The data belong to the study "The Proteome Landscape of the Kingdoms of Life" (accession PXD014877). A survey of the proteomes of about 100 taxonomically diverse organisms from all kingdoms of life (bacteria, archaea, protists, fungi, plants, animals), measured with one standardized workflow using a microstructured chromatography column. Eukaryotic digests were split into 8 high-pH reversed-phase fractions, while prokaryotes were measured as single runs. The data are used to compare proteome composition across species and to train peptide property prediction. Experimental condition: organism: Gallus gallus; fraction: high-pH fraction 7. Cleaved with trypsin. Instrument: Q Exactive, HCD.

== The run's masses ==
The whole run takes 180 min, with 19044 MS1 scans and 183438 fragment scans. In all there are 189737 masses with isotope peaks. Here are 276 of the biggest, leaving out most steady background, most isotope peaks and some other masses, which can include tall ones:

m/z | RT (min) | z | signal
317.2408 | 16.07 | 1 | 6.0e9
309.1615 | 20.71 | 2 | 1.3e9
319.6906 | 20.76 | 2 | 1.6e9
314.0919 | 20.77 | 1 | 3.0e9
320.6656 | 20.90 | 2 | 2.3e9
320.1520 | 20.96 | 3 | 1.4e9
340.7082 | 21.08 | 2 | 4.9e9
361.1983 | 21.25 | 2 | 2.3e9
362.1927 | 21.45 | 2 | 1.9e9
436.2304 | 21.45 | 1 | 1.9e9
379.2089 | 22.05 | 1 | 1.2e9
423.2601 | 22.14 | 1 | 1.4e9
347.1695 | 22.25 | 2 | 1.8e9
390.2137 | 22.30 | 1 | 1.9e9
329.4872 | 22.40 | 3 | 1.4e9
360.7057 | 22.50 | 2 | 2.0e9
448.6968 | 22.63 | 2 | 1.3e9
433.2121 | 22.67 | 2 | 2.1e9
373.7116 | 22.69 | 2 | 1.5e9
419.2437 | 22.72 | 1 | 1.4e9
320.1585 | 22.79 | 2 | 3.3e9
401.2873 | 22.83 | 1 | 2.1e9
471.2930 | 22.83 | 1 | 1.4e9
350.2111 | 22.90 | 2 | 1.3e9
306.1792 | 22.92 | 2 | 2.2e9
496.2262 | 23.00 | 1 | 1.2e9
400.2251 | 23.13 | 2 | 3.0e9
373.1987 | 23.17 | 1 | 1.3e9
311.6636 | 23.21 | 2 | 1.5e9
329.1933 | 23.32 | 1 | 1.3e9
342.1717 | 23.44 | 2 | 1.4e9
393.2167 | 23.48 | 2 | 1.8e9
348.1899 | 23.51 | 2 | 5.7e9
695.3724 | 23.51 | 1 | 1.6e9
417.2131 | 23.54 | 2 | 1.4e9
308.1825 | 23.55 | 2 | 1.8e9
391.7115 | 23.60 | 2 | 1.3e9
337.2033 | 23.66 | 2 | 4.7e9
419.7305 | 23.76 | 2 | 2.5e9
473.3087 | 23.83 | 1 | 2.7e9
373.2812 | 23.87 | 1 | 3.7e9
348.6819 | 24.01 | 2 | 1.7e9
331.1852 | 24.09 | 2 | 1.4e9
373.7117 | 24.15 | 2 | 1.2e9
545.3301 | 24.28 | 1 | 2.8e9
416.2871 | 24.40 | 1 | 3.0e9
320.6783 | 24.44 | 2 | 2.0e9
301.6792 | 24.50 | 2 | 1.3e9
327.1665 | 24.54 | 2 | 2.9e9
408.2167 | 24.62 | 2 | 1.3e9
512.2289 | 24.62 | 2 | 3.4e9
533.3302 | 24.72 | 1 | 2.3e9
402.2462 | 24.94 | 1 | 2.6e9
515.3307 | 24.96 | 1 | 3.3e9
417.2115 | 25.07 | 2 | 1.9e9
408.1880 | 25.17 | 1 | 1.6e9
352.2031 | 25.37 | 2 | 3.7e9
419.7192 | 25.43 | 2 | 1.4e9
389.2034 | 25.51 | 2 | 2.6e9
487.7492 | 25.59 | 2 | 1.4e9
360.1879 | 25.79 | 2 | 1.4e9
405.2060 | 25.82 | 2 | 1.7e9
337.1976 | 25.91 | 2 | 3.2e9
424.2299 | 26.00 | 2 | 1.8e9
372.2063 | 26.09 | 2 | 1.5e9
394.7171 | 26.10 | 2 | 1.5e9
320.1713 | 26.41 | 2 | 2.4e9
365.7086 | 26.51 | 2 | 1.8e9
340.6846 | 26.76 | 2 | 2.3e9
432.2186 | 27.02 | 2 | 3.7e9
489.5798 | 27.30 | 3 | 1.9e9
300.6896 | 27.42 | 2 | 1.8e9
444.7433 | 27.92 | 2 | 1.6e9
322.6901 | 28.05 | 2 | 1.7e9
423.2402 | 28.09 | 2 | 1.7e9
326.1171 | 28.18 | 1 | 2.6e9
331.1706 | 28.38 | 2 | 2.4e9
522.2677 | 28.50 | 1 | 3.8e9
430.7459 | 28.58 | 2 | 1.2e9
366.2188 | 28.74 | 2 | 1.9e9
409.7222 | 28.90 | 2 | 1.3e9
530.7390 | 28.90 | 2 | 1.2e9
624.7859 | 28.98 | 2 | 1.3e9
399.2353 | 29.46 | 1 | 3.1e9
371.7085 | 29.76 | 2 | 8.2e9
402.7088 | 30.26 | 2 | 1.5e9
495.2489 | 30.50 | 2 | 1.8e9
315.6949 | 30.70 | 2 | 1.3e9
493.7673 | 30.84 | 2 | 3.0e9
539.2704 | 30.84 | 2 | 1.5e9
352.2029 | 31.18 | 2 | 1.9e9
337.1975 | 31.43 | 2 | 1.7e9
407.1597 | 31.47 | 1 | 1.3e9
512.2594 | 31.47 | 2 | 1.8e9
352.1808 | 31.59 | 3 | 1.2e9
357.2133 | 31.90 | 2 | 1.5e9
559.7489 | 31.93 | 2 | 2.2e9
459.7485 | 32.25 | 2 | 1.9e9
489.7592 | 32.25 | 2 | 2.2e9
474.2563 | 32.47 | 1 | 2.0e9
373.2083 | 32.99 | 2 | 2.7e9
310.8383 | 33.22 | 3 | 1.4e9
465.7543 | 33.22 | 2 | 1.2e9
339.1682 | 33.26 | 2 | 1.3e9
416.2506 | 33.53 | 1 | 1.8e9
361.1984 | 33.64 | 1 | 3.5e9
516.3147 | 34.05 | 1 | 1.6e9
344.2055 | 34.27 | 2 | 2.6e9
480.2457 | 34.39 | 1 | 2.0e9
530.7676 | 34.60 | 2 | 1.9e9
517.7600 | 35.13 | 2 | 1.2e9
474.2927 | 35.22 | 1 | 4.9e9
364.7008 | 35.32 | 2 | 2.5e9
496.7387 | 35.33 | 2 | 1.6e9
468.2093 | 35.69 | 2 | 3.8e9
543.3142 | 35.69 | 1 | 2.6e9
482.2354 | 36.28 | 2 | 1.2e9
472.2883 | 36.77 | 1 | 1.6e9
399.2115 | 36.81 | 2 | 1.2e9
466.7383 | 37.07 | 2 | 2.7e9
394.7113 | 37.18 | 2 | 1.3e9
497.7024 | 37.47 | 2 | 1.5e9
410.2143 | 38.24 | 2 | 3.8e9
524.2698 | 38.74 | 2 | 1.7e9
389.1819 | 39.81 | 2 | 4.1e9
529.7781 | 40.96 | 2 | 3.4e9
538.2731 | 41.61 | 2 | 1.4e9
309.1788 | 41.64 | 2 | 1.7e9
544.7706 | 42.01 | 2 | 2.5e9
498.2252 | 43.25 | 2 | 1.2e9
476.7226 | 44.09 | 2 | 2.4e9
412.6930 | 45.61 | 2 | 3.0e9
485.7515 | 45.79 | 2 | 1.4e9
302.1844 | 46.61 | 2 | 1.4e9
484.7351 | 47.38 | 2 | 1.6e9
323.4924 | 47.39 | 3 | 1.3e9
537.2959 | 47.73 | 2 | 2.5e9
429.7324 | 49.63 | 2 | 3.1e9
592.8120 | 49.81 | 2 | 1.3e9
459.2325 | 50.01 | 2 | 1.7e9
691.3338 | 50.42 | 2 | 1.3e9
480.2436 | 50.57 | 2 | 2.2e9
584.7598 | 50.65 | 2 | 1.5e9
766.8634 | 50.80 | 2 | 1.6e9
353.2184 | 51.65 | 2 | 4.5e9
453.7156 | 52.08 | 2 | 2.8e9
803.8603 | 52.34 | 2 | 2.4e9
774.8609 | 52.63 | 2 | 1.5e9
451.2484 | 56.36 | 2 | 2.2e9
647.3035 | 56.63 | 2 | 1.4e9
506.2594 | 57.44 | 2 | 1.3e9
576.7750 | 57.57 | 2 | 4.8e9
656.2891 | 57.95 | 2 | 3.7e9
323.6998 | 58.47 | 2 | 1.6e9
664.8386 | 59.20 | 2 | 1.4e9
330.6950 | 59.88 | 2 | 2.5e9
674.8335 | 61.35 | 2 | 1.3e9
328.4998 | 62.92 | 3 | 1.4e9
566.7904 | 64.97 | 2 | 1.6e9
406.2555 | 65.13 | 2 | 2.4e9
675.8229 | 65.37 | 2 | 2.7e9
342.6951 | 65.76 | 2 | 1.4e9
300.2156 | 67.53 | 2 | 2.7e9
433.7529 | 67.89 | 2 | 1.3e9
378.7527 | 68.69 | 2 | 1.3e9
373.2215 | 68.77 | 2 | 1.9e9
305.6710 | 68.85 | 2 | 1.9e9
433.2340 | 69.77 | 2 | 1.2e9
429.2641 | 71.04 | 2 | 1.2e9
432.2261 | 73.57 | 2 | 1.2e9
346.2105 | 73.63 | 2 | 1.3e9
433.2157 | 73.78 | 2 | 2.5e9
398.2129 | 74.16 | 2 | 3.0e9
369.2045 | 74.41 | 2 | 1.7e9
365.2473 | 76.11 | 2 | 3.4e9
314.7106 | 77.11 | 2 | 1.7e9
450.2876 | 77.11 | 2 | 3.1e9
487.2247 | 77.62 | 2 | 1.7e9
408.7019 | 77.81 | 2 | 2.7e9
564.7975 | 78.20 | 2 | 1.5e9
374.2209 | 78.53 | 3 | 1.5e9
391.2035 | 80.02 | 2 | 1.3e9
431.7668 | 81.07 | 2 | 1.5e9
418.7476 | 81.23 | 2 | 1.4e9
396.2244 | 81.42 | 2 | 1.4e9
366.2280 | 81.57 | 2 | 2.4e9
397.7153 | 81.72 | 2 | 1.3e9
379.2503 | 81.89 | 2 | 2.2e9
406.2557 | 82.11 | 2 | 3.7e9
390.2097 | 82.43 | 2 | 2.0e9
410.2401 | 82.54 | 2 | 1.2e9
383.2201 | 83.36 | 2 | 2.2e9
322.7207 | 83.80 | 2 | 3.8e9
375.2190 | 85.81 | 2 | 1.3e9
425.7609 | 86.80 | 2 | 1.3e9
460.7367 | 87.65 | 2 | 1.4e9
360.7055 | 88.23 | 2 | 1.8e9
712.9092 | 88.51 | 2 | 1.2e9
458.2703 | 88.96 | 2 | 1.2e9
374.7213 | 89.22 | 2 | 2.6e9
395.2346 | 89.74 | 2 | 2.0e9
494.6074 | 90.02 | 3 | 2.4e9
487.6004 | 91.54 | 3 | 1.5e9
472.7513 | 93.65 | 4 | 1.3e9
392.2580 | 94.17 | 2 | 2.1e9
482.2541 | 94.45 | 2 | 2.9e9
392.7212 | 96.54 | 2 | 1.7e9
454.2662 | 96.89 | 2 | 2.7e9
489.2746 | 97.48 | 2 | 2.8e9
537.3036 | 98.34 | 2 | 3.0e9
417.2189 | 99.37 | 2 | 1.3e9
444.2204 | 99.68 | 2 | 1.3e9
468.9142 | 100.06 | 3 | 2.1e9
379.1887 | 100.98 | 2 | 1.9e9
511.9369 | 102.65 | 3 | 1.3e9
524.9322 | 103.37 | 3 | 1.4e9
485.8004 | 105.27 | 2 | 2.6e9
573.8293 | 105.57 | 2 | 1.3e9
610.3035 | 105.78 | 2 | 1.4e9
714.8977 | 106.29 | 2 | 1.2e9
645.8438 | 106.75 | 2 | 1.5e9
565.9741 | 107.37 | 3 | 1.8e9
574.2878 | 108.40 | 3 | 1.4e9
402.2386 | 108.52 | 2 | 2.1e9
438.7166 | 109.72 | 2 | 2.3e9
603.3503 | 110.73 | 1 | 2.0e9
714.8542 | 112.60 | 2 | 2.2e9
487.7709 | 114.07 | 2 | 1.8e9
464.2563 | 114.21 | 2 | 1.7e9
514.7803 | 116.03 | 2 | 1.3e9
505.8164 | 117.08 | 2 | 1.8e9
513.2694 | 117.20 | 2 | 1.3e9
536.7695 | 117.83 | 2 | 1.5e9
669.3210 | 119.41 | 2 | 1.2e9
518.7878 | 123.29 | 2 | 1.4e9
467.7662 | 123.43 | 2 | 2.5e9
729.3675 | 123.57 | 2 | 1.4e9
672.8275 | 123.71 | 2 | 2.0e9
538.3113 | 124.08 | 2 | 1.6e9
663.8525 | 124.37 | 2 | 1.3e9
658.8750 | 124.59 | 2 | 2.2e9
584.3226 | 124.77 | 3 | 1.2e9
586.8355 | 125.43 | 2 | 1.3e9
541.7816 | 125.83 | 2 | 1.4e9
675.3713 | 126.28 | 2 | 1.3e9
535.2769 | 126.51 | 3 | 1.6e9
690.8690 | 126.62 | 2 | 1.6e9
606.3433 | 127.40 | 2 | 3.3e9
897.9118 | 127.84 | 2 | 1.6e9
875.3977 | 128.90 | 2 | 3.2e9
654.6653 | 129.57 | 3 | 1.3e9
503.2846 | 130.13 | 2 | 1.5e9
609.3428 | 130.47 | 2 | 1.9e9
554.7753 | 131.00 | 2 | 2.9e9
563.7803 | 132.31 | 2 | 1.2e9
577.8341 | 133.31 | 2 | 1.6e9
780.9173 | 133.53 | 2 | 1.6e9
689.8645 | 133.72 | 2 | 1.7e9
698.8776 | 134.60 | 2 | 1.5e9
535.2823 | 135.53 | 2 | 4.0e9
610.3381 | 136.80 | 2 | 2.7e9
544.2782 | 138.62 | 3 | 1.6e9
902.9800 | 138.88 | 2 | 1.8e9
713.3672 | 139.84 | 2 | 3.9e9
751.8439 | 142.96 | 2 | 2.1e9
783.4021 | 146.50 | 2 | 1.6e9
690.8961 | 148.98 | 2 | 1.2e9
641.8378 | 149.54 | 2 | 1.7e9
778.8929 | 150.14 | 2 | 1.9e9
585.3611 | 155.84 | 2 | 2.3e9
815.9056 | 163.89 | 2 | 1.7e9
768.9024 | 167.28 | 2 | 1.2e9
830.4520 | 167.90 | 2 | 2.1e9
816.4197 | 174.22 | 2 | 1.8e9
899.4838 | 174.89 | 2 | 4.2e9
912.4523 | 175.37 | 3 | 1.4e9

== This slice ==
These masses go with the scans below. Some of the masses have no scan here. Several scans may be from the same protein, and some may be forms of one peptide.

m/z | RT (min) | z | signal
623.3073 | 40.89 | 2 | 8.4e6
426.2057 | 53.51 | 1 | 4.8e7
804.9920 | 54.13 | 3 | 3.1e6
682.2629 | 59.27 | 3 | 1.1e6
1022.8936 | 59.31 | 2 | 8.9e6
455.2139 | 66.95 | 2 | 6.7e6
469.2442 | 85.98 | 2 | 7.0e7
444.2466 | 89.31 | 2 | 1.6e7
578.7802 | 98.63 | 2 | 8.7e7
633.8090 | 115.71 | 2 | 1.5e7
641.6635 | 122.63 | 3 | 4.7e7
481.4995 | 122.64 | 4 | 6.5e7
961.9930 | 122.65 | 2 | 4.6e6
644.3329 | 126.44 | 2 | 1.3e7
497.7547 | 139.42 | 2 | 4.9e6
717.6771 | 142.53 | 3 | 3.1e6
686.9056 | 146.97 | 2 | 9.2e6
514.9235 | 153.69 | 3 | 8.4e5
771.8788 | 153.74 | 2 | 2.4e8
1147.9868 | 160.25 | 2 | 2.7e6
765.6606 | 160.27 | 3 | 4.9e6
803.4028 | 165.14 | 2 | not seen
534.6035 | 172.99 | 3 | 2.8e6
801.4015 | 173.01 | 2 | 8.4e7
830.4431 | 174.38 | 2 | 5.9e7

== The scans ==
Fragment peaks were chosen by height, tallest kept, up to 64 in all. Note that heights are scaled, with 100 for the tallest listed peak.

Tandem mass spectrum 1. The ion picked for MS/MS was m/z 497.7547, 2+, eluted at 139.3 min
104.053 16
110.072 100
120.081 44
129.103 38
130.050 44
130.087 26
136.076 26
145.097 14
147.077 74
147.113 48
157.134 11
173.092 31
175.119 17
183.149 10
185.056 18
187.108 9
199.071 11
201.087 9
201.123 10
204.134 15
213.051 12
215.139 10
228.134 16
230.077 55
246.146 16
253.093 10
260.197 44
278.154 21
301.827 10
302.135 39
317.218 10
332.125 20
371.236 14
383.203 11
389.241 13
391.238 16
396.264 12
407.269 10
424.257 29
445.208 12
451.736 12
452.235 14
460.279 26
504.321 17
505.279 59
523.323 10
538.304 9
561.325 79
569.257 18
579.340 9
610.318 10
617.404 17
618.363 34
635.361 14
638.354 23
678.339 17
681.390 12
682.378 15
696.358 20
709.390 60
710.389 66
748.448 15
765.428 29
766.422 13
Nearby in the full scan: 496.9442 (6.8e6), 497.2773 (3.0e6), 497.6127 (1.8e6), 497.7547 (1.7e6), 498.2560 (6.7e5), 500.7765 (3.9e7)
Candidates, best first:
#1 DNFLGGLMK (99%)
Annotation:
ion	m/z
immonium M	104.053
immonium F	120.081
y1-H2O+	129.103
y1-NH3+	130.087
y1+	147.113
b2-NH3+	213.051
int(LGG)	228.134
b2+	230.077
y2+	278.154
y3+	391.238
y5+	505.279
y6+	618.363
y7+	765.428

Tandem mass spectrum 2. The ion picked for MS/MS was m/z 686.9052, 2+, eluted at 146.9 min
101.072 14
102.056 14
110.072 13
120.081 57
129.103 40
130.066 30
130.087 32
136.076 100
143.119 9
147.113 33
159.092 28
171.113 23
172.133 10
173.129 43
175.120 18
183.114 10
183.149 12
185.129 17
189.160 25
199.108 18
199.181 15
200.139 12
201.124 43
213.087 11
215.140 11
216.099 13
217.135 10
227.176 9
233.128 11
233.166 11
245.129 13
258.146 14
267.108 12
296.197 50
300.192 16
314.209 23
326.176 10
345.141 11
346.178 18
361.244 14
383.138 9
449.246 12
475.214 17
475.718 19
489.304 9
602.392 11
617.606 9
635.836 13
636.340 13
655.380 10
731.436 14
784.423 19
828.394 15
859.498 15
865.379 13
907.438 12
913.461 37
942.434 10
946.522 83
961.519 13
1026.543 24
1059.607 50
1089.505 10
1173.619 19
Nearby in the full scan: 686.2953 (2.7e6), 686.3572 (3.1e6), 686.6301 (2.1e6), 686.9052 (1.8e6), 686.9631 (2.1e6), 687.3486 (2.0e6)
Candidates, best first:
#1 LSILSQEIQTLK (99%)
Annotation:
ion	m/z
immonium Q	101.072
immonium E	102.056
y1-H2O+	129.103
y1-NH3+	130.087
y1+	147.113
a2+	173.129
b2-H2O+	183.114
b2+	201.124
b3-H2O+	296.197
b3+	314.209
int(SQE)	345.141
y3+	361.244
y4+	489.304
y5+	602.392
y6+	731.436
y7+	859.498
y8+	946.522
y9+	1059.607

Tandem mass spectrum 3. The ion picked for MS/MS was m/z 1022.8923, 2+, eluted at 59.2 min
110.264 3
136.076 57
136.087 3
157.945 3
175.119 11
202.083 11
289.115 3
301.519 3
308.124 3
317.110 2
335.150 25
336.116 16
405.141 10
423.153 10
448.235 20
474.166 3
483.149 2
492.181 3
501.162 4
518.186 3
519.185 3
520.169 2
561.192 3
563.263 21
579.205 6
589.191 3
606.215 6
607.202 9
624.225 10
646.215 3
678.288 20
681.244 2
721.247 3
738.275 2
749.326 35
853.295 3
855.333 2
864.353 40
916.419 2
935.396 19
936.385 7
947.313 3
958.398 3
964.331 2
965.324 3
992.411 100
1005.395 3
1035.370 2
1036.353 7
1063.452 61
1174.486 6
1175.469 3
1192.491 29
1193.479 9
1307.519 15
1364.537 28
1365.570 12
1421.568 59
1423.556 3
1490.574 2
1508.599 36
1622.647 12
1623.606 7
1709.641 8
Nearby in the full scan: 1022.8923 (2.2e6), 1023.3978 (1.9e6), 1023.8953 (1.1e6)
Candidates, best first:
#1 DGYSNSGGDEAGADADDIC[Carbamidomethyl]R (99%)
Annotation:
ion	m/z
immonium Y	136.076
y1+	175.119
int(SN)	202.083
int(SNS)	289.115
a3+	308.124
int(SGGD)	317.110
y2+	335.150
b3+	336.116
b4-H2O+	405.141
b4+	423.153
y3+	448.235
b5-H2O+	519.185
b5-NH3+	520.169
y4+	563.263
b6-H2O+	606.215
b6-NH3+	607.202
b6+	624.225
y5+	678.288
b7+	681.244
b8-NH3+	721.247
b8+	738.275
y6+	749.326
b9+	853.295
y17++	855.333
y7+	864.353
y8+	935.396
b10-H2O+	964.331
b10-NH3+	965.324
y9+	992.411
b11-H2O+	1035.370
b11-NH3+	1036.353
y10+	1063.452
y11-H2O+	1174.486
y11-NH3+	1175.469
y11+	1192.491
y12+	1307.519
y13+	1364.537
y14+	1421.568
y15-H2O+	1490.574
y15+	1508.599
y16+	1622.647
y17+	1709.641

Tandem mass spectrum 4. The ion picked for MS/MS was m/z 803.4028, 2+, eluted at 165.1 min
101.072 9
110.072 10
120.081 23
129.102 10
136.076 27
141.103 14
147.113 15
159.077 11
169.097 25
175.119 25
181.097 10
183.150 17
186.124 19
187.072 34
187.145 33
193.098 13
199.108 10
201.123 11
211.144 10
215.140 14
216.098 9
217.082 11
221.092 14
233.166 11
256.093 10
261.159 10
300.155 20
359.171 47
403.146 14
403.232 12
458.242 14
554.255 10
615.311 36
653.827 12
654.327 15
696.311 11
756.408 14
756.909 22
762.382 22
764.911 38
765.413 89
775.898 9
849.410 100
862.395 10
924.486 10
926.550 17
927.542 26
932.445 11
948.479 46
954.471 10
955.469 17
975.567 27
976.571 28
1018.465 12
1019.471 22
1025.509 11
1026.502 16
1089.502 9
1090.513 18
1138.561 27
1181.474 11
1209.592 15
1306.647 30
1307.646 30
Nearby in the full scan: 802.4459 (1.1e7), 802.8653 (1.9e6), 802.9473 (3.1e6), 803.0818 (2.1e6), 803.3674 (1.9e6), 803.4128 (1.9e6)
Candidates, best first:
#1 GELPAW[Trp->Kynurenin]VSFPDVER (90%)
Annotation:
ion	m/z
immonium F	120.081
a2+	159.077
y1+	175.119
b2+	187.072
b3+	300.155
int(PAW[Trp->Kynurenin])	359.171
y3+	403.232
int(PAW[Trp->Kynurenin]V)	458.242
y5+	615.311
y11++	653.827
y11++ 13C	654.327
y6+	762.382
y7+	849.410
y8+	948.479
y9+	1138.561
y10+	1209.592
y11+	1306.647
y11+ 13C	1307.646

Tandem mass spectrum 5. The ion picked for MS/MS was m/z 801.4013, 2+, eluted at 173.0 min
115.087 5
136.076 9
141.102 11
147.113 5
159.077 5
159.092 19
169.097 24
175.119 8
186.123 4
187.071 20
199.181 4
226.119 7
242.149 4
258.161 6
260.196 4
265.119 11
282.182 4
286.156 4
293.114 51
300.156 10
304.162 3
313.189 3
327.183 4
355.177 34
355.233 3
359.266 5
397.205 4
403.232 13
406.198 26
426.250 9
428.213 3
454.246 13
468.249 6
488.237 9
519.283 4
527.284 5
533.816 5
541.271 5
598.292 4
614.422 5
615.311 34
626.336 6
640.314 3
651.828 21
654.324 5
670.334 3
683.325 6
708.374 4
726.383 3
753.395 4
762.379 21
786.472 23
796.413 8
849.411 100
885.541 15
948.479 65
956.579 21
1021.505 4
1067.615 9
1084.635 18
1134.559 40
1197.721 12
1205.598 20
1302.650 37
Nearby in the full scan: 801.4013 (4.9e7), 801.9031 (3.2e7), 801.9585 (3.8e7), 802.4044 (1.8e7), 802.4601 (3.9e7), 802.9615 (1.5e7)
Relative to scan 4, the neutral mass is about 4.00 Da lighter. The peaks in common include that scan's b2+, b3+, y1+, y3+, y5+, y6+, y7+ and y8+. Shifted by that mass, divided by the ion's charge: that scan's y9+ to 1134.559, y10+ to 1205.598, y11+ to 1302.650, y11++ to 651.828.
Candidates, best first:
#1 GELPAWVSFPDVER (99%)
Annotation:
ion	m/z
int(PA-CO)	141.102
a2+	159.077
immonium W	159.092
int(PA)	169.097
y1+	175.119
b2+	187.071
int(WV-CO)	258.161
int(LPA)	282.182
int(WV)	286.156
b3+	300.156
y2+	304.162
int(PAW)	355.177
b4+	397.205
y3+	403.232
int(PAWV)	454.246
b5+	468.249
y5+	615.311
y11++	651.828
b6+	654.324
y12++	708.374
b7+	753.395
y6+	762.379
y7+	849.411
y8+	948.479
y9+	1134.559
y10+	1205.598
y11+	1302.650
Looks chimeric with: YEIIQAVGDAAIVIK, 2+, precursor 801.96. Ions: y1+ 147.113, y2+ 260.196, b2+ 293.114, y3+ 359.266, b3+ 406.198, b4+ 519.283, y6+ 614.422, y8+ 786.472, y9+ 885.541, y10+ 956.579, y11+ 1084.635, y12+ 1197.721

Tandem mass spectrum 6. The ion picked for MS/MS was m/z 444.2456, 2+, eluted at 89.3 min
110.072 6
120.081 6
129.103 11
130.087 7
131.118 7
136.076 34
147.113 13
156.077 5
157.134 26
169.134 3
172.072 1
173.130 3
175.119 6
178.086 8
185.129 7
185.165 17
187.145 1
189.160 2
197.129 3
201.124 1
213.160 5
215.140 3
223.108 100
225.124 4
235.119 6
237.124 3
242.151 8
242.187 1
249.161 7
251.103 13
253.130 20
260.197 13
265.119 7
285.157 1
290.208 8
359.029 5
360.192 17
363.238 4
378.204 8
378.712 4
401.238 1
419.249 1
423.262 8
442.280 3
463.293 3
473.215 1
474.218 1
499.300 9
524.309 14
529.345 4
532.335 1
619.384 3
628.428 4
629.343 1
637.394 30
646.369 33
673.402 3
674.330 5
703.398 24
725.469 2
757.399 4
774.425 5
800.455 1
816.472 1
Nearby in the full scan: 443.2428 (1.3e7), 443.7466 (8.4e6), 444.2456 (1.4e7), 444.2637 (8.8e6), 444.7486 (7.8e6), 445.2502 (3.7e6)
Candidates, best first:
#1 SYLTYIK (95%)
Annotation:
ion	m/z
y1-H2O+	129.103
y1-NH3+	130.087
immonium Y	136.076
y1+	147.113
int(LT-CO)	187.145
int(LT-H2O)	197.129
int(LT)	215.140
a2+	223.108
int(TY-CO)	237.124
y2-H2O+	242.187
b2+	251.103
y2+	260.197
int(TY)	265.119
int(YLT-H2O)	360.192
int(YLT)	378.204
y3+	423.262
y4+	524.309
y5-H2O+	619.384
y5+	637.394
y6+	800.455

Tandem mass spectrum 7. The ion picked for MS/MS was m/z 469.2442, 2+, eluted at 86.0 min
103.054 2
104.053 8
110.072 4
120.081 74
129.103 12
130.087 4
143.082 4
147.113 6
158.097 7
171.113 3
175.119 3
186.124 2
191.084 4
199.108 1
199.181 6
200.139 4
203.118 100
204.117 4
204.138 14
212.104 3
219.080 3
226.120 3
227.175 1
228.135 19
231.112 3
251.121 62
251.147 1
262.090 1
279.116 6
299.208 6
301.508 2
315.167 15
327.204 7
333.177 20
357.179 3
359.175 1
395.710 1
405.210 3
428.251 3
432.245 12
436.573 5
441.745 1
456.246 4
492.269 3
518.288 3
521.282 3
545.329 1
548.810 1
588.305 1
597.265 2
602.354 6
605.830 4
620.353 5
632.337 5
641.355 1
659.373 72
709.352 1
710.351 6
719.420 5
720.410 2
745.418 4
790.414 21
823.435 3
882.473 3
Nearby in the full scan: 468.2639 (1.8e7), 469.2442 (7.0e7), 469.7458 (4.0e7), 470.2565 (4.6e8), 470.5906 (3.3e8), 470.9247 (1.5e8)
Candidates, best first:
#1 FMGGLVEGK (99%)
Annotation:
ion	m/z
immonium M	104.053
immonium F	120.081
y1-H2O+	129.103
y1-NH3+	130.087
y1+	147.113
int(GL)	171.113
y2-H2O+	186.124
int(GGL)	228.135
a2+	251.121
b2+	279.116
y3-H2O+	315.167
int(GGLV)	327.204
y3+	333.177
int(MGGL)	359.175
y8++	395.710
y4+	432.245
y5+	545.329
y6+	602.354
y7+	659.373
y8+	790.414

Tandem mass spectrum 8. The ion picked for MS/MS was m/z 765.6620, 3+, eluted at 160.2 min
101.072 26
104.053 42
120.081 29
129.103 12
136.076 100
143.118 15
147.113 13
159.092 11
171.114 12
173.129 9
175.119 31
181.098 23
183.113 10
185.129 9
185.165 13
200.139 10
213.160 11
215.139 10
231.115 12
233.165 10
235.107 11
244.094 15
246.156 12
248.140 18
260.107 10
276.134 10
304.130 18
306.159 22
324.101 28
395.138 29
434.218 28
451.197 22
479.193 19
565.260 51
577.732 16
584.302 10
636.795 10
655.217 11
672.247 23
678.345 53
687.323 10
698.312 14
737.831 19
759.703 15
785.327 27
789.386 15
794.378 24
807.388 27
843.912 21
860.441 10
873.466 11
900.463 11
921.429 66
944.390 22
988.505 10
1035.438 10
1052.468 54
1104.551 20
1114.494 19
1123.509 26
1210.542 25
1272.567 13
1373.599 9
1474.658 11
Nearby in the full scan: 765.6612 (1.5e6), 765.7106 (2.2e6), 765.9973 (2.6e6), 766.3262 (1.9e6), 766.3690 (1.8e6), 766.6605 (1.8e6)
Candidates, best first:
#1 YC[Carbamidomethyl]AYNIGDQSAMNELMQMR (99%)
Annotation:
ion	m/z
immonium Q	101.072
immonium M	104.053
immonium Y	136.076
int(IG-CO)	143.118
int(IG)	171.114
y1+	175.119
int(AY)	235.107
int(DQ)	244.094
int(MQ)	260.107
y2+	306.159
b2+	324.101
b3+	395.138
y3+	434.218
y4+	565.260
b5-NH3+	655.217
b5+	672.247
y5+	678.345
b6+	785.327
y6+	807.388
y7+	921.429
y8-NH3+	1035.438
y8+	1052.468
y9+	1123.509
y10+	1210.542

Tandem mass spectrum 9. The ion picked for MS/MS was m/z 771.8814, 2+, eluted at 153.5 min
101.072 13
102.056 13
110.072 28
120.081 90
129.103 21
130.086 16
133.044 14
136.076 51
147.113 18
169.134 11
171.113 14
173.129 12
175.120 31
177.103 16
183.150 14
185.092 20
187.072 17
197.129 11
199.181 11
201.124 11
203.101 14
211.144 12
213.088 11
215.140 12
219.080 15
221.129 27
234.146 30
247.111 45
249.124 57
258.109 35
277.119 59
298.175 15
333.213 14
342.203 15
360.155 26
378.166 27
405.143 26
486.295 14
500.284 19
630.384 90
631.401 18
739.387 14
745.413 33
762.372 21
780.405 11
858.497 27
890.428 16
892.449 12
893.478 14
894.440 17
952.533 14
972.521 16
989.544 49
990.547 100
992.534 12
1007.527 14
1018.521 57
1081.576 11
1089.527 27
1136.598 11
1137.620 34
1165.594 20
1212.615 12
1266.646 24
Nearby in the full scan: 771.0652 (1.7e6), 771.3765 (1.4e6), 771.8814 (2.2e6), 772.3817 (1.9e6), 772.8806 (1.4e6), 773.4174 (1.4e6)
Candidates, best first:
#1 FETFC[Carbamidomethyl]LDPSLVSK (99%)
Annotation:
ion	m/z
immonium E	102.056
immonium F	120.081
y1-H2O+	129.103
y1-NH3+	130.086
immonium C(cam)	133.044
y1+	147.113
y2+	234.146
a2+	249.124
b2+	277.119
int(PSL)	298.175
y3+	333.213
b3-H2O+	360.155
b3+	378.166
y6+	630.384
y7+	745.413
y8+	858.497
y9+	1018.521
y10+	1165.594
y11+	1266.646

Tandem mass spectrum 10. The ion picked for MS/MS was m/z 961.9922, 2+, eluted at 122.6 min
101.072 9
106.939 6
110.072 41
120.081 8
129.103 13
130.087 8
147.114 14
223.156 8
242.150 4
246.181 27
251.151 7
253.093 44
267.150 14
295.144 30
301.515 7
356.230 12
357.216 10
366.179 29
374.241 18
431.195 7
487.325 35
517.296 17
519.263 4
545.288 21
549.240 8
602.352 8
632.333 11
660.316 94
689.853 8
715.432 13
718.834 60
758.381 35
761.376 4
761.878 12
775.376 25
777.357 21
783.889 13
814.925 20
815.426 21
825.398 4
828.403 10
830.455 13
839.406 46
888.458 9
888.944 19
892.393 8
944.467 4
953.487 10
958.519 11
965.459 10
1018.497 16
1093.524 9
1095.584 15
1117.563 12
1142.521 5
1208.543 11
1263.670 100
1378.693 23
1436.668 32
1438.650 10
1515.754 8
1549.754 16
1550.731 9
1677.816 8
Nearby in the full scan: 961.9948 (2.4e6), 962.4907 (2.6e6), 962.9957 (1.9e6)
Candidates, best first:
#1 FFLHDPAHQDLDIQVK (99%)
Annotation:
ion	m/z
immonium Q	101.072
immonium H	110.072
immonium F	120.081
y1-H2O+	129.103
y1-NH3+	130.087
y1+	147.114
int(LH-CO)	223.156
int(IQ)	242.150
y2+	246.181
int(LH)	251.151
int(HD)	253.093
a2+	267.150
b2+	295.144
y3-H2O+	356.230
y3-NH3+	357.216
int(LHD)	366.179
y3+	374.241
y4+	487.325
a4+	517.296
b4+	545.288
int(PAHQD)	549.240
y5+	602.352
y11++	632.333
b5+	660.316
y12++	689.853
y6+	715.432
b12++	718.834
y13++	758.381
b13++	775.376
y14++	814.925
y14++ 13C	815.426
b7+	828.403
y7+	830.455
b14++	839.406
y15++	888.458
b15++	888.944
precursor-NH3++	953.487
y8+	958.519
b8+	965.459
b9+	1093.524
y9+	1095.584
b10+	1208.543
y11+	1263.670
y12+	1378.693
b12+	1436.668
y13+	1515.754
b13+	1549.754
b14+	1677.816

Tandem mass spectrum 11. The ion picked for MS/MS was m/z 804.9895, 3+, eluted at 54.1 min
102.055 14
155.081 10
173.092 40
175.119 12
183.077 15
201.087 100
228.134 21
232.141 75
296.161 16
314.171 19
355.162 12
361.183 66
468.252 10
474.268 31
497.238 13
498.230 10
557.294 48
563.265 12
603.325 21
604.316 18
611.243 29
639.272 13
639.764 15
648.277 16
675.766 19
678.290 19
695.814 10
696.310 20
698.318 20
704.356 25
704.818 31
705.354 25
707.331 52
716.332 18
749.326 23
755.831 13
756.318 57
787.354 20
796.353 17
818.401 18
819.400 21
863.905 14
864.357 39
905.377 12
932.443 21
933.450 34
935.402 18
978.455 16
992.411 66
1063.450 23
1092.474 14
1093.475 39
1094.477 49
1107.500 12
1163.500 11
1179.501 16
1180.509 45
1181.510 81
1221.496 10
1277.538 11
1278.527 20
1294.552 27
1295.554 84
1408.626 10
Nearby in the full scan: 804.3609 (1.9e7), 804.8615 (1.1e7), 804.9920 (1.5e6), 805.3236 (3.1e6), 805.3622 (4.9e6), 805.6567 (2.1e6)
Compared with scan 3, the neutral mass is about 368.18 Da heavier. Shared peaks include scan 3's y1+, y4+, y5+, y6+, y7+, y8+ and y10+. Shifted by that mass: that scan's b6+ to 992.411 (b9+ here), b9+ to 1221.496 (b12+ here).
Candidates, best first:
#1 PDRDGYSNSGGDEAGADADDIC[Carbamidomethyl]R (90%)
Annotation:
ion	m/z
immonium E	102.055
y1+	175.119
y4+	563.265
b12++	611.243
b13++	675.766
y5+	678.290
y6+	749.326
y7+	864.357
b8+	905.377
y8+	935.402
b9+	992.411
y10+	1063.450
b12+	1221.496

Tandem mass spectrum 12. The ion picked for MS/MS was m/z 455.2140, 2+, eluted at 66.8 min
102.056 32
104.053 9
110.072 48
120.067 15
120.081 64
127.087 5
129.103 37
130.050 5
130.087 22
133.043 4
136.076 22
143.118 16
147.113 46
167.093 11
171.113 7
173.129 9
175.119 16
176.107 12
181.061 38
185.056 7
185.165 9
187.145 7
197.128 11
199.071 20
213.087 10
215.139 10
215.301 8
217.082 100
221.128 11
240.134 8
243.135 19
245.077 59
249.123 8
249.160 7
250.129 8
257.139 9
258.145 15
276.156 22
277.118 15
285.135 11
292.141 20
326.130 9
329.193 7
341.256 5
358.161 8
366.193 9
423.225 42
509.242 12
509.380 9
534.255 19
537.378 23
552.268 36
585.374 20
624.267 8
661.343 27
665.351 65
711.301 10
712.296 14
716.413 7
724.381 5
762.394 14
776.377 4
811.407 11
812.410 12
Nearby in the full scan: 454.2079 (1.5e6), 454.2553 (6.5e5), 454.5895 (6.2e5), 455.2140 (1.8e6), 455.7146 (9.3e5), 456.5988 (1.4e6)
Candidates, best first:
#1 DELEFEK (95%)
Annotation:
ion	m/z
immonium E	102.056
immonium F	120.081
y1-H2O+	129.103
y1-NH3+	130.087
y1+	147.113
int(EL-CO)	215.139
a2+	217.082
int(EL)	243.135
b2+	245.077
int(EF-CO)	249.123
y2-H2O+	258.145
y2+	276.156
int(EF)	277.118
b3+	358.161
y3+	423.225
y4-H2O+	534.255
y4+	552.268
y5+	665.351
y6-H2O+	776.377

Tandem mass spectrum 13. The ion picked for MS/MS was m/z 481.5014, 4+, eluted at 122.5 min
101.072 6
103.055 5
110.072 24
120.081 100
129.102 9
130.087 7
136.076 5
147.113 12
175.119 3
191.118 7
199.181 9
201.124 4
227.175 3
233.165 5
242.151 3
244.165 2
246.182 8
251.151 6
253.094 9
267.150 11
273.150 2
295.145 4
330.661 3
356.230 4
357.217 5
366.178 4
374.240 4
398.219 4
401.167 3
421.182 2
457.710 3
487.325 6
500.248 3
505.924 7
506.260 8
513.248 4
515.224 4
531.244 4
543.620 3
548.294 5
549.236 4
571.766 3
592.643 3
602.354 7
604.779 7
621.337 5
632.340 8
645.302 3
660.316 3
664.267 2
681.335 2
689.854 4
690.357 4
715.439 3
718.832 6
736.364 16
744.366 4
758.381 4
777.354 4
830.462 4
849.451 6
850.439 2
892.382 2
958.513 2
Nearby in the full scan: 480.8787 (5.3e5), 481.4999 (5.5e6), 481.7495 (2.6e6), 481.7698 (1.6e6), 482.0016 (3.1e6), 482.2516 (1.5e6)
The same neutral mass as scan 10, in a different charge state and at about the same time. Shared peaks include that scan's y4+, y5+, y6+, y7+, y8+, y11++, y12++ and y13++.
Candidates, best first:
#1 FFLHDPAHQDLDIQVK (99%)
Annotation:
ion	m/z
immonium Q	101.072
immonium H	110.072
immonium F	120.081
y1-H2O+	129.102
y1-NH3+	130.087
y1+	147.113
int(IQ)	242.151
y4++	244.165
y2+	246.182
int(LH)	251.151
int(HD)	253.094
a2+	267.150
b4++	273.150
b2+	295.145
b5++	330.661
y3-H2O+	356.230
y3-NH3+	357.217
int(LHD)	366.178
y3+	374.240
int(FLH)	398.219
int(HDPA)	421.182
y4+	487.325
y13+++	505.924
y13+++ 13C	506.260
int(FLHD)	513.248
y14+++	543.620
y9++	548.294
y15+++	592.643
y5+	602.354
b10++	604.779
y11++	632.340
b5+	660.316
y12-NH3++	681.335
y12++	689.854
y12++ 13C	690.357
y6+	715.439
b12++	718.832
y13++	758.381
y7+	830.462
y8+	958.513

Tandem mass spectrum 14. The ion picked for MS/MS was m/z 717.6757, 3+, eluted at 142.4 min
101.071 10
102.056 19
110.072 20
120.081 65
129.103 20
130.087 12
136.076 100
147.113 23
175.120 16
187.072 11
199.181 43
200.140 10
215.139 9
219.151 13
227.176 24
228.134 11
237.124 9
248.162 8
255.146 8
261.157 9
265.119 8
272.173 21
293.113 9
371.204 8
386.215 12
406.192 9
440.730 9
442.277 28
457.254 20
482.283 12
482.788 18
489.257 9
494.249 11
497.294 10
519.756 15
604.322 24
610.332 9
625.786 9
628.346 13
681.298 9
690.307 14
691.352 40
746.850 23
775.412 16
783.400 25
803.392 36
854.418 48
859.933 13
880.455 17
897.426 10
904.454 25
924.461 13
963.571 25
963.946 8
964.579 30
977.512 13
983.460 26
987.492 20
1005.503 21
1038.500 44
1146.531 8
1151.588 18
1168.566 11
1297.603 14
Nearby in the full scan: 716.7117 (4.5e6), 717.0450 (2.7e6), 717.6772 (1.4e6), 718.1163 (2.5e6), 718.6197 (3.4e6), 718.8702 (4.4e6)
Candidates, best first:
#1 RVDGLSFETYEYSFANPR (99%)
Annotation:
ion	m/z
immonium E	102.056
immonium F	120.081
immonium Y	136.076
y1+	175.120
int(TY-CO)	237.124
y2-NH3+	255.146
int(TY)	265.119
y2+	272.173
int(YE)	293.113
b3+	371.204
y3+	386.215
y4+	457.254
b9-H2O++	494.249
y5+	604.322
b6-H2O+	610.332
b6+	628.346
y6+	691.352
b7+	775.412
y7+	854.418
b8+	904.454
a9+	977.512
y8+	983.460
b9-H2O+	987.492
b9+	1005.503
y9+	1146.531
b10+	1168.566
b11+	1297.603

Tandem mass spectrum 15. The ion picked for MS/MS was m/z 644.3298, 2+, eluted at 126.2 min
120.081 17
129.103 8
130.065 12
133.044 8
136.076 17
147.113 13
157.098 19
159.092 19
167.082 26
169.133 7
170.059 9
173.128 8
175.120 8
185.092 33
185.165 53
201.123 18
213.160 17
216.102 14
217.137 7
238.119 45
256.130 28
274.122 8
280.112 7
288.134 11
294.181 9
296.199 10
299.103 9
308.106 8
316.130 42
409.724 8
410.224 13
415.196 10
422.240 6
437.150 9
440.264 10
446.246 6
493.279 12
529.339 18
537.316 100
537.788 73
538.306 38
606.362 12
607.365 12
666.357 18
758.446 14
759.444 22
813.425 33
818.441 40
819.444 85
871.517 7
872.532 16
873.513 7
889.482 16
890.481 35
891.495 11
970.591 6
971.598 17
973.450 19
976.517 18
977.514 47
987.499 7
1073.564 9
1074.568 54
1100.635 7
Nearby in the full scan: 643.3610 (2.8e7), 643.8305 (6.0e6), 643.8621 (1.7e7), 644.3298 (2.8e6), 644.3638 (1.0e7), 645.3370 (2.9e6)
Candidates, best first:
#1 LSLC[Carbamidomethyl]FEPPPAR as its M+1 isotope (90%)
Annotation:
ion	m/z
immonium F	120.081
immonium C(cam)	133.044
a2+	173.128
y1+	175.120
b2+	201.123
b3-H2O+	296.199
y4+	440.264
y5+	537.316
y6+	666.357
y7+	813.425
y8+	973.450

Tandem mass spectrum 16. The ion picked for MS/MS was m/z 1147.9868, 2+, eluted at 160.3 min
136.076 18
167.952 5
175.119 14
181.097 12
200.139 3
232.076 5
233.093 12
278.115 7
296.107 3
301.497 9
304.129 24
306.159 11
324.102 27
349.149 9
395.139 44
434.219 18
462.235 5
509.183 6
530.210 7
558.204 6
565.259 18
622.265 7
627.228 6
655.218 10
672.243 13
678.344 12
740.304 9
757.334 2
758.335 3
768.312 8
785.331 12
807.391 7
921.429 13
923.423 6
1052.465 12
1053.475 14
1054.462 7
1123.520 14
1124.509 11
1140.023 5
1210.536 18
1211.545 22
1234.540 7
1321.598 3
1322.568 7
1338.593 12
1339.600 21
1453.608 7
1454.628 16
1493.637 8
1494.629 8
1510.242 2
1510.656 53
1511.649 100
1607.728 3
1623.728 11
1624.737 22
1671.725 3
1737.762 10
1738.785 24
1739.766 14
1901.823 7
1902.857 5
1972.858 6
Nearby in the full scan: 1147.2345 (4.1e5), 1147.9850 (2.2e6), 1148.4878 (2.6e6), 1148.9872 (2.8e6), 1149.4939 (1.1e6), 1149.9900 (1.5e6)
The same neutral mass as scan 8, in a different charge state and at about the same time. Recurring here: scan 8's y3+, y4+, y5+, y6+, y7+, y8+, y9+ and y10+.
Candidates, best first:
#1 YC[Carbamidomethyl]AYNIGDQSAMNELMQMR (99%)
Annotation:
ion	m/z
immonium Y	136.076
y1+	175.119
int(C[Carbamidomethyl]A)	232.076
int(YN)	278.115
a2+	296.107
y2+	306.159
b2+	324.102
int(AYN)	349.149
b3+	395.139
y3+	434.219
int(AYNI)	462.235
int(C[Carbamidomethyl]AYN)	509.183
a4+	530.210
b4+	558.204
y4+	565.259
b5-NH3+	655.218
b5+	672.243
y5+	678.344
a6+	757.334
b6-NH3+	768.312
b6+	785.331
y6+	807.391
y7+	921.429
y8+	1052.465
y8+ 13C	1053.475
y9+	1123.520
y10+	1210.536
y10+ 13C	1211.545
y11+	1338.593
y12+	1453.608
y13-NH3+	1493.637
y13-NH3+ 13C	1494.629
y13+	1510.656
y14+	1623.728
y15+	1737.762

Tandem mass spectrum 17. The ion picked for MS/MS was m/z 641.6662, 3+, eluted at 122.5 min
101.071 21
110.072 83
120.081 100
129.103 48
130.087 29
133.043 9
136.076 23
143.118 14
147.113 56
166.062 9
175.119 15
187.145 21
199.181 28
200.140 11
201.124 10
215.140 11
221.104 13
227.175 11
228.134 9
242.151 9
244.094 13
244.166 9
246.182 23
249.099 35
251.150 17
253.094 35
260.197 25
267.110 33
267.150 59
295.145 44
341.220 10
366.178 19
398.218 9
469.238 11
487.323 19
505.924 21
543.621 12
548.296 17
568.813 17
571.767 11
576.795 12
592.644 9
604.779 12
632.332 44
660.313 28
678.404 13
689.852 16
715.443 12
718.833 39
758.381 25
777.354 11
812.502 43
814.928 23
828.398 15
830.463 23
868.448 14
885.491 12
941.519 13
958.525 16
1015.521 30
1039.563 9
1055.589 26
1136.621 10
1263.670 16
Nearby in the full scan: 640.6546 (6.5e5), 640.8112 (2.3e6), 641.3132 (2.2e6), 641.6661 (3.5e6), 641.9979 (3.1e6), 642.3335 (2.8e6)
The same neutral mass as scan 13, at another charge and at about the same time. Shared peaks include scan 13's y7+, y8+, y9++, y12++, y13++, y13+++, y14+++ and y15+++.
Candidates, best first:
#1 FFLHDPAHQDLDIQVK (99%)
Annotation:
ion	m/z
immonium Q	101.071
immonium H	110.072
immonium F	120.081
y1-H2O+	129.103
y1-NH3+	130.087
y1+	147.113
int(QV-CO)	200.140
int(QV)	228.134
int(IQ)	242.151
int(QD)	244.094
y4++	244.166
y2+	246.182
int(LH)	251.150
int(HD)	253.094
a2+	267.150
b2+	295.145
int(IQV)	341.220
int(LHD)	366.178
int(FLH)	398.218
y4+	487.323
y13+++	505.924
y14+++	543.621
y9++	548.296
y15+++	592.644
b10++	604.779
b5+	660.313
y12++	689.852
b12++	718.833
y13++	758.381
y14++	814.928
b7+	828.398
y7+	830.463
y8+	958.525
y11+	1263.670

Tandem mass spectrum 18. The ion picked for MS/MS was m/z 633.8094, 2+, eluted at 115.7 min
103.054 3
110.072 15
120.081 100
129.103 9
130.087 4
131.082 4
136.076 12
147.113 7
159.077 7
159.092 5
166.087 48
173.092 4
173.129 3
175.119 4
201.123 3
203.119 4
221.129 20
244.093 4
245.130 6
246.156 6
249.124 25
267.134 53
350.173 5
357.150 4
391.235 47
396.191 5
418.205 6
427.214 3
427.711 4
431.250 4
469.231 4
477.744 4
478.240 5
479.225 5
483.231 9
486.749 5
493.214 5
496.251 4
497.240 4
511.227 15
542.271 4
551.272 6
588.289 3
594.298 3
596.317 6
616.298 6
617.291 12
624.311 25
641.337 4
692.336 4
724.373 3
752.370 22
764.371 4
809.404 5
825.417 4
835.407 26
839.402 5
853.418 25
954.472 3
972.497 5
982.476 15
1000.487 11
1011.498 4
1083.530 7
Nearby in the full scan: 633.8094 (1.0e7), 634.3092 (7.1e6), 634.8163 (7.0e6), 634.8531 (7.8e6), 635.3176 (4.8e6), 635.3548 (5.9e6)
Candidates, best first:
#1 ASNTHLQTFTF (99%)
Annotation:
ion	m/z
immonium H	110.072
immonium F	120.081
a2+	131.082
b2+	159.077
y1+	166.087
y2-H2O+	249.124
y2+	267.134
int(TFT)	350.173
y3-H2O+	396.191
b8-H2O++	418.205
b8++	427.214
a5+	483.231
b5-H2O+	493.214
y4-H2O+	497.240
b5+	511.227
b10-H2O++	542.271
b10++	551.272
a6+	596.317
b6+	624.311
a7+	724.373
b7+	752.370
b8-H2O+	835.407
b8+	853.418
a9+	972.497
b9-H2O+	982.476
b9+	1000.487
b10-H2O+	1083.530

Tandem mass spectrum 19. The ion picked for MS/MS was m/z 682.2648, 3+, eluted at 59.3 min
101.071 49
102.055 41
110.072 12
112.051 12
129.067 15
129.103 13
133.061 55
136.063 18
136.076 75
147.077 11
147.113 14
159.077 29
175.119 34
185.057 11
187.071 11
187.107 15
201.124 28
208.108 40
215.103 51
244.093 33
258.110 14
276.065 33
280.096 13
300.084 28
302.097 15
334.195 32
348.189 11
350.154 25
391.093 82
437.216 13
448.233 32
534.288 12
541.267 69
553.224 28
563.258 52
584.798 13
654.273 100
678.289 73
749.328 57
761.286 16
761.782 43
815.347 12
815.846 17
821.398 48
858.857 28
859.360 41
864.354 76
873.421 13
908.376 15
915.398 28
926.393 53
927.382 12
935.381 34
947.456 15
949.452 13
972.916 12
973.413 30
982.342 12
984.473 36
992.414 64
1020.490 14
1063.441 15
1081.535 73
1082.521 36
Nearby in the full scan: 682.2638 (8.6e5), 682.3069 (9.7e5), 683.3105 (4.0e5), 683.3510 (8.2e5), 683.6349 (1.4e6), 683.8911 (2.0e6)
The same neutral mass as scan 3, in a different charge state and at about the same time. Recurring here: scan 3's y3+, y4+, y5+, y6+, y7+, y8+, y9+ and y10+.
Candidates, best first:
#1 DGYSNSGGDEAGADADDIC[Carbamidomethyl]R (99%)
Annotation:
ion	m/z
immonium E	102.055
immonium Y	136.076
y1+	175.119
int(GAD)	244.093
int(EAG)	258.110
int(GDE)	302.097
y3+	448.233
y4+	563.258
y12++	654.273
y5+	678.289
y6+	749.328
y7+	864.354
y8+	935.381
b10+	982.342
y9+	992.414
y10+	1063.441

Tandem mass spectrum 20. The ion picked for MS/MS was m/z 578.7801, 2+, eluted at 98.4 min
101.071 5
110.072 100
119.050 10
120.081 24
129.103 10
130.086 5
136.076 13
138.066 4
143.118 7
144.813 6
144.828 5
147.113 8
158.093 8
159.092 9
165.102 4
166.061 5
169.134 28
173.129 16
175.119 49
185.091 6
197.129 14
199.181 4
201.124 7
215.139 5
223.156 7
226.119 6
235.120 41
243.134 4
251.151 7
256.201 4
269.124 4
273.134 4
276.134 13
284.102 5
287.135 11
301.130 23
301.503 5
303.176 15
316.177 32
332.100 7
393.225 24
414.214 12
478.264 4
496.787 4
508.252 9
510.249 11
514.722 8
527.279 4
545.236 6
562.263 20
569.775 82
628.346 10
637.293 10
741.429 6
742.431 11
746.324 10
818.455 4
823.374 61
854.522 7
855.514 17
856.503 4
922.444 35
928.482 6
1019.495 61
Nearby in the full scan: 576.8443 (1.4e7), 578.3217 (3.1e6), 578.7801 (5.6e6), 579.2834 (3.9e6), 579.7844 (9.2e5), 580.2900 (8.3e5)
Candidates, best first:
#1 HPVWEDAFR (99%)
Annotation:
ion	m/z
immonium H	110.072
immonium F	120.081
y1-NH3+	158.093
immonium W	159.092
int(PV-CO)	169.134
y1+	175.119
int(PV)	197.129
b2+	235.120
b3-H2O+	316.177
y3+	393.225
y4+	508.252
y8++	510.249
precursor-H2O++	569.775
y5+	637.293
b6-H2O+	746.324
y6+	823.374
y7+	922.444
y8+	1019.495

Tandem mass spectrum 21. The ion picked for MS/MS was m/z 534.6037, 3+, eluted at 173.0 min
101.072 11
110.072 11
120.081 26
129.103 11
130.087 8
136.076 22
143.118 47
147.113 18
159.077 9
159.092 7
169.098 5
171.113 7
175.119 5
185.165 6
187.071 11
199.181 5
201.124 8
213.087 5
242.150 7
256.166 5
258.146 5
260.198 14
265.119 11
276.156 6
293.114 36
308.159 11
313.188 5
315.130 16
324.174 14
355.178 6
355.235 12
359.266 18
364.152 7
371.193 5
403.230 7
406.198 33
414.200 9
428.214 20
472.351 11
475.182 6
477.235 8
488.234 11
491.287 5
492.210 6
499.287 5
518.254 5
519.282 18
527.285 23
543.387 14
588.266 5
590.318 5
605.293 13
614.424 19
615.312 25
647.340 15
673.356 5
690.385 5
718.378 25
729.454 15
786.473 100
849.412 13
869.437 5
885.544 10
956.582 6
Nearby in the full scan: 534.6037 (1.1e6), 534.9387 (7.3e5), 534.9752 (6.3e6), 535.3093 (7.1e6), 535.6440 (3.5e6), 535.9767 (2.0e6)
The same neutral mass as scan 5, at another charge and at about the same time. Recurring here: that scan's b2+, y1+, y3+, y5+ and y7+.
Candidates, best first:
#1 GELPAWVSFPDVER (90%)
Annotation:
ion	m/z
immonium F	120.081
a2+	159.077
immonium W	159.092
y1+	175.119
b2+	187.071
y5++	308.159
y3+	403.230
y4+	518.254
y5+	615.312
y7+	849.412
Looks chimeric with: YEIIQAVGDAAIVIK, 3+, precursor 534.97. Ions: y1+ 147.113, y2+ 260.198, b2+ 293.114, y3+ 359.266, b3+ 406.198, y4+ 472.351, b4+ 519.282, y5+ 543.387, y6+ 614.424, b5+ 647.340, b6+ 718.378, y7+ 729.454, y8+ 786.473, y9+ 885.544, y10+ 956.582

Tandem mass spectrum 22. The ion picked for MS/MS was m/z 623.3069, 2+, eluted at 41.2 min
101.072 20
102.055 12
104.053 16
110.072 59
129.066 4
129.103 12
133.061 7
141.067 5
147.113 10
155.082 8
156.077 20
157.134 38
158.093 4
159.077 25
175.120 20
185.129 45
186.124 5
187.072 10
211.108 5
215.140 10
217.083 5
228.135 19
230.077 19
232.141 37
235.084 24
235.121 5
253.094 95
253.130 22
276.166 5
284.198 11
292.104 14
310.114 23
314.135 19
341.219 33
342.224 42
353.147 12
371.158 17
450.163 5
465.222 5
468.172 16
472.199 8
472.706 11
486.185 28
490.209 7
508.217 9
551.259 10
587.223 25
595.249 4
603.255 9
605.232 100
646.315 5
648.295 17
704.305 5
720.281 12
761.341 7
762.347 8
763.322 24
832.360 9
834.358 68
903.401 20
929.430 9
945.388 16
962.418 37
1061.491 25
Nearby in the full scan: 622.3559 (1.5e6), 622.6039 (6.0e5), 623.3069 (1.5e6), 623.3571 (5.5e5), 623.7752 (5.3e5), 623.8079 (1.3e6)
Candidates, best first:
#1 AIVQADNEETR (99%)
Annotation:
ion	m/z
immonium Q	101.072
immonium E	102.055
a2+	157.134
y1-NH3+	158.093
y1+	175.120
b2+	185.129
y2+	276.166
b3+	284.198
int(IVQ)	341.219
y8-H2O++	472.706
y5+	648.295
y6+	763.322
y7+	834.358
y8-NH3+	945.388
y8+	962.418
y9+	1061.491

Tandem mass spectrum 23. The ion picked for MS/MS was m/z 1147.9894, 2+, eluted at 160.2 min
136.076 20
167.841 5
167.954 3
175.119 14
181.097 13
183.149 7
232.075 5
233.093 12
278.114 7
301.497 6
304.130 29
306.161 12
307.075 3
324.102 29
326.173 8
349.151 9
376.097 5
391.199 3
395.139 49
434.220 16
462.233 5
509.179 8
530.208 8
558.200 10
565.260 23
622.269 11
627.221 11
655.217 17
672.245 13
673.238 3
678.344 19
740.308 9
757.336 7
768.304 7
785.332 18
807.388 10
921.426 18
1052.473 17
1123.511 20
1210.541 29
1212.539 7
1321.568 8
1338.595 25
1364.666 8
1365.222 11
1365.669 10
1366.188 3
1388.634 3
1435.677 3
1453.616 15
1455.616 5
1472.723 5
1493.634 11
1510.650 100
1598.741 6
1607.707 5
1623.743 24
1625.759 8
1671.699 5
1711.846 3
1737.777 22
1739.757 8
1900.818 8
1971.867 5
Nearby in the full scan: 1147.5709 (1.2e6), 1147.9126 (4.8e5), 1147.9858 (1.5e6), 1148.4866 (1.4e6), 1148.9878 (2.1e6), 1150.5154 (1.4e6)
The same neutral mass as scan 8, at another charge and at about the same time. Recurring here: that scan's y3+, y4+, y5+, y6+, y7+, y8+, y9+ and y10+.
Candidates, best first:
#1 YC[Carbamidomethyl]AYNIGDQSAMNELMQMR (99%)
Annotation:
ion	m/z
immonium Y	136.076
y1+	175.119
int(C[Carbamidomethyl]A)	232.075
int(YN)	278.114
y2+	306.161
b2+	324.102
int(AYN)	349.151
int(YNI)	391.199
b3+	395.139
y3+	434.220
int(AYNI)	462.233
int(C[Carbamidomethyl]AYN)	509.179
a4+	530.208
b4+	558.200
y4+	565.260
b5-NH3+	655.217
b5+	672.245
y5+	678.344
a6+	757.336
b6-NH3+	768.304
b6+	785.332
y6+	807.388
y7+	921.426
y8+	1052.473
y9+	1123.511
y10+	1210.541
y11-NH3+	1321.568
y11+	1338.595
y12+	1453.616
y13-NH3+	1493.634
y13+	1510.650
y14+	1623.743
y15+	1737.777
y17+	1971.867

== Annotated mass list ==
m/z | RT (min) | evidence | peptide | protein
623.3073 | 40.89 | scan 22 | AIVQADNEETR | SRP68
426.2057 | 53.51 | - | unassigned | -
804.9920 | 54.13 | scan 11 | PDRDGYSNSGGDEAGADADDIC[Carbamidomethyl]R | ESYT1
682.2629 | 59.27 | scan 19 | DGYSNSGGDEAGADADDIC[Carbamidomethyl]R | ESYT1
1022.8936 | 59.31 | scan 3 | DGYSNSGGDEAGADADDIC[Carbamidomethyl]R | ESYT1
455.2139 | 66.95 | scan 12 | DELEFEK | FEZ2 (or a close relative)
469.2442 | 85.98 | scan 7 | FMGGLVEGK | ESYT1
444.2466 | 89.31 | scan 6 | SYLTYIK | SRP68 (or a close relative)
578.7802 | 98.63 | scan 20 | HPVWEDAFR | ESYT1
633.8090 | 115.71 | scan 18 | ASNTHLQTFTF | ESYT1
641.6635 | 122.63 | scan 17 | FFLHDPAHQDLDIQVK | ESYT1
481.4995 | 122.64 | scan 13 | FFLHDPAHQDLDIQVK | ESYT1
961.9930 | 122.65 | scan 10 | FFLHDPAHQDLDIQVK | ESYT1
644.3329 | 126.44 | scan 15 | LSLC[Carbamidomethyl]FEPPPAR as its M+1 isotope | FEZ2
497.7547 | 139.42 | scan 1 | DNFLGGLMK | ESYT1
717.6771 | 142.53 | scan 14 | RVDGLSFETYEYSFANPR | ESYT1
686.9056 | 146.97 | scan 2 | LSILSQEIQTLK | FEZ2
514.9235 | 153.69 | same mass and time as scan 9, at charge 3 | FETFC[Carbamidomethyl]LDPSLVSK | SRP68
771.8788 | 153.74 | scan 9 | FETFC[Carbamidomethyl]LDPSLVSK | SRP68
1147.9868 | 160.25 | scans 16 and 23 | YC[Carbamidomethyl]AYNIGDQSAMNELMQMR | SRP68
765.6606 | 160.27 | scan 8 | YC[Carbamidomethyl]AYNIGDQSAMNELMQMR | SRP68
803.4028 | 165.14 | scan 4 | GELPAW[Trp->Kynurenin]VSFPDVER | a variant or close relative of ESYT1
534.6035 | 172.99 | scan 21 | GELPAWVSFPDVER | a variant or close relative of ESYT1
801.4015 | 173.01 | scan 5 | GELPAWVSFPDVER | a variant or close relative of ESYT1
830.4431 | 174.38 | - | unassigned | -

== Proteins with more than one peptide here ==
- Scans 1, 3, 4, 5, 7, 10, 11, 13, 14, 17, 18, 19, 20 and 21: 9 peptides of Extended synaptotagmin-1 (ESYT1, A0A8V1A0A0) or of its close relatives.
- Scans 2, 12 and 15: 3 peptides of Fasciculation and elongation protein zeta 2 (FEZ2, E1C6V5). These scans cover residues 43-53, 179-190 and 236-242 of its 369 residues. 1 of the peptides could also come from a close relative.
- Scans 6, 8, 9, 16, 22 and 23: 4 peptides of Signal recognition particle subunit SRP68 (SRP68, Q5ZJ33). These scans cover residues 221-239, 298-308, 356-362 and 533-545 of its 602 residues. 1 of the peptides could also come from a close relative.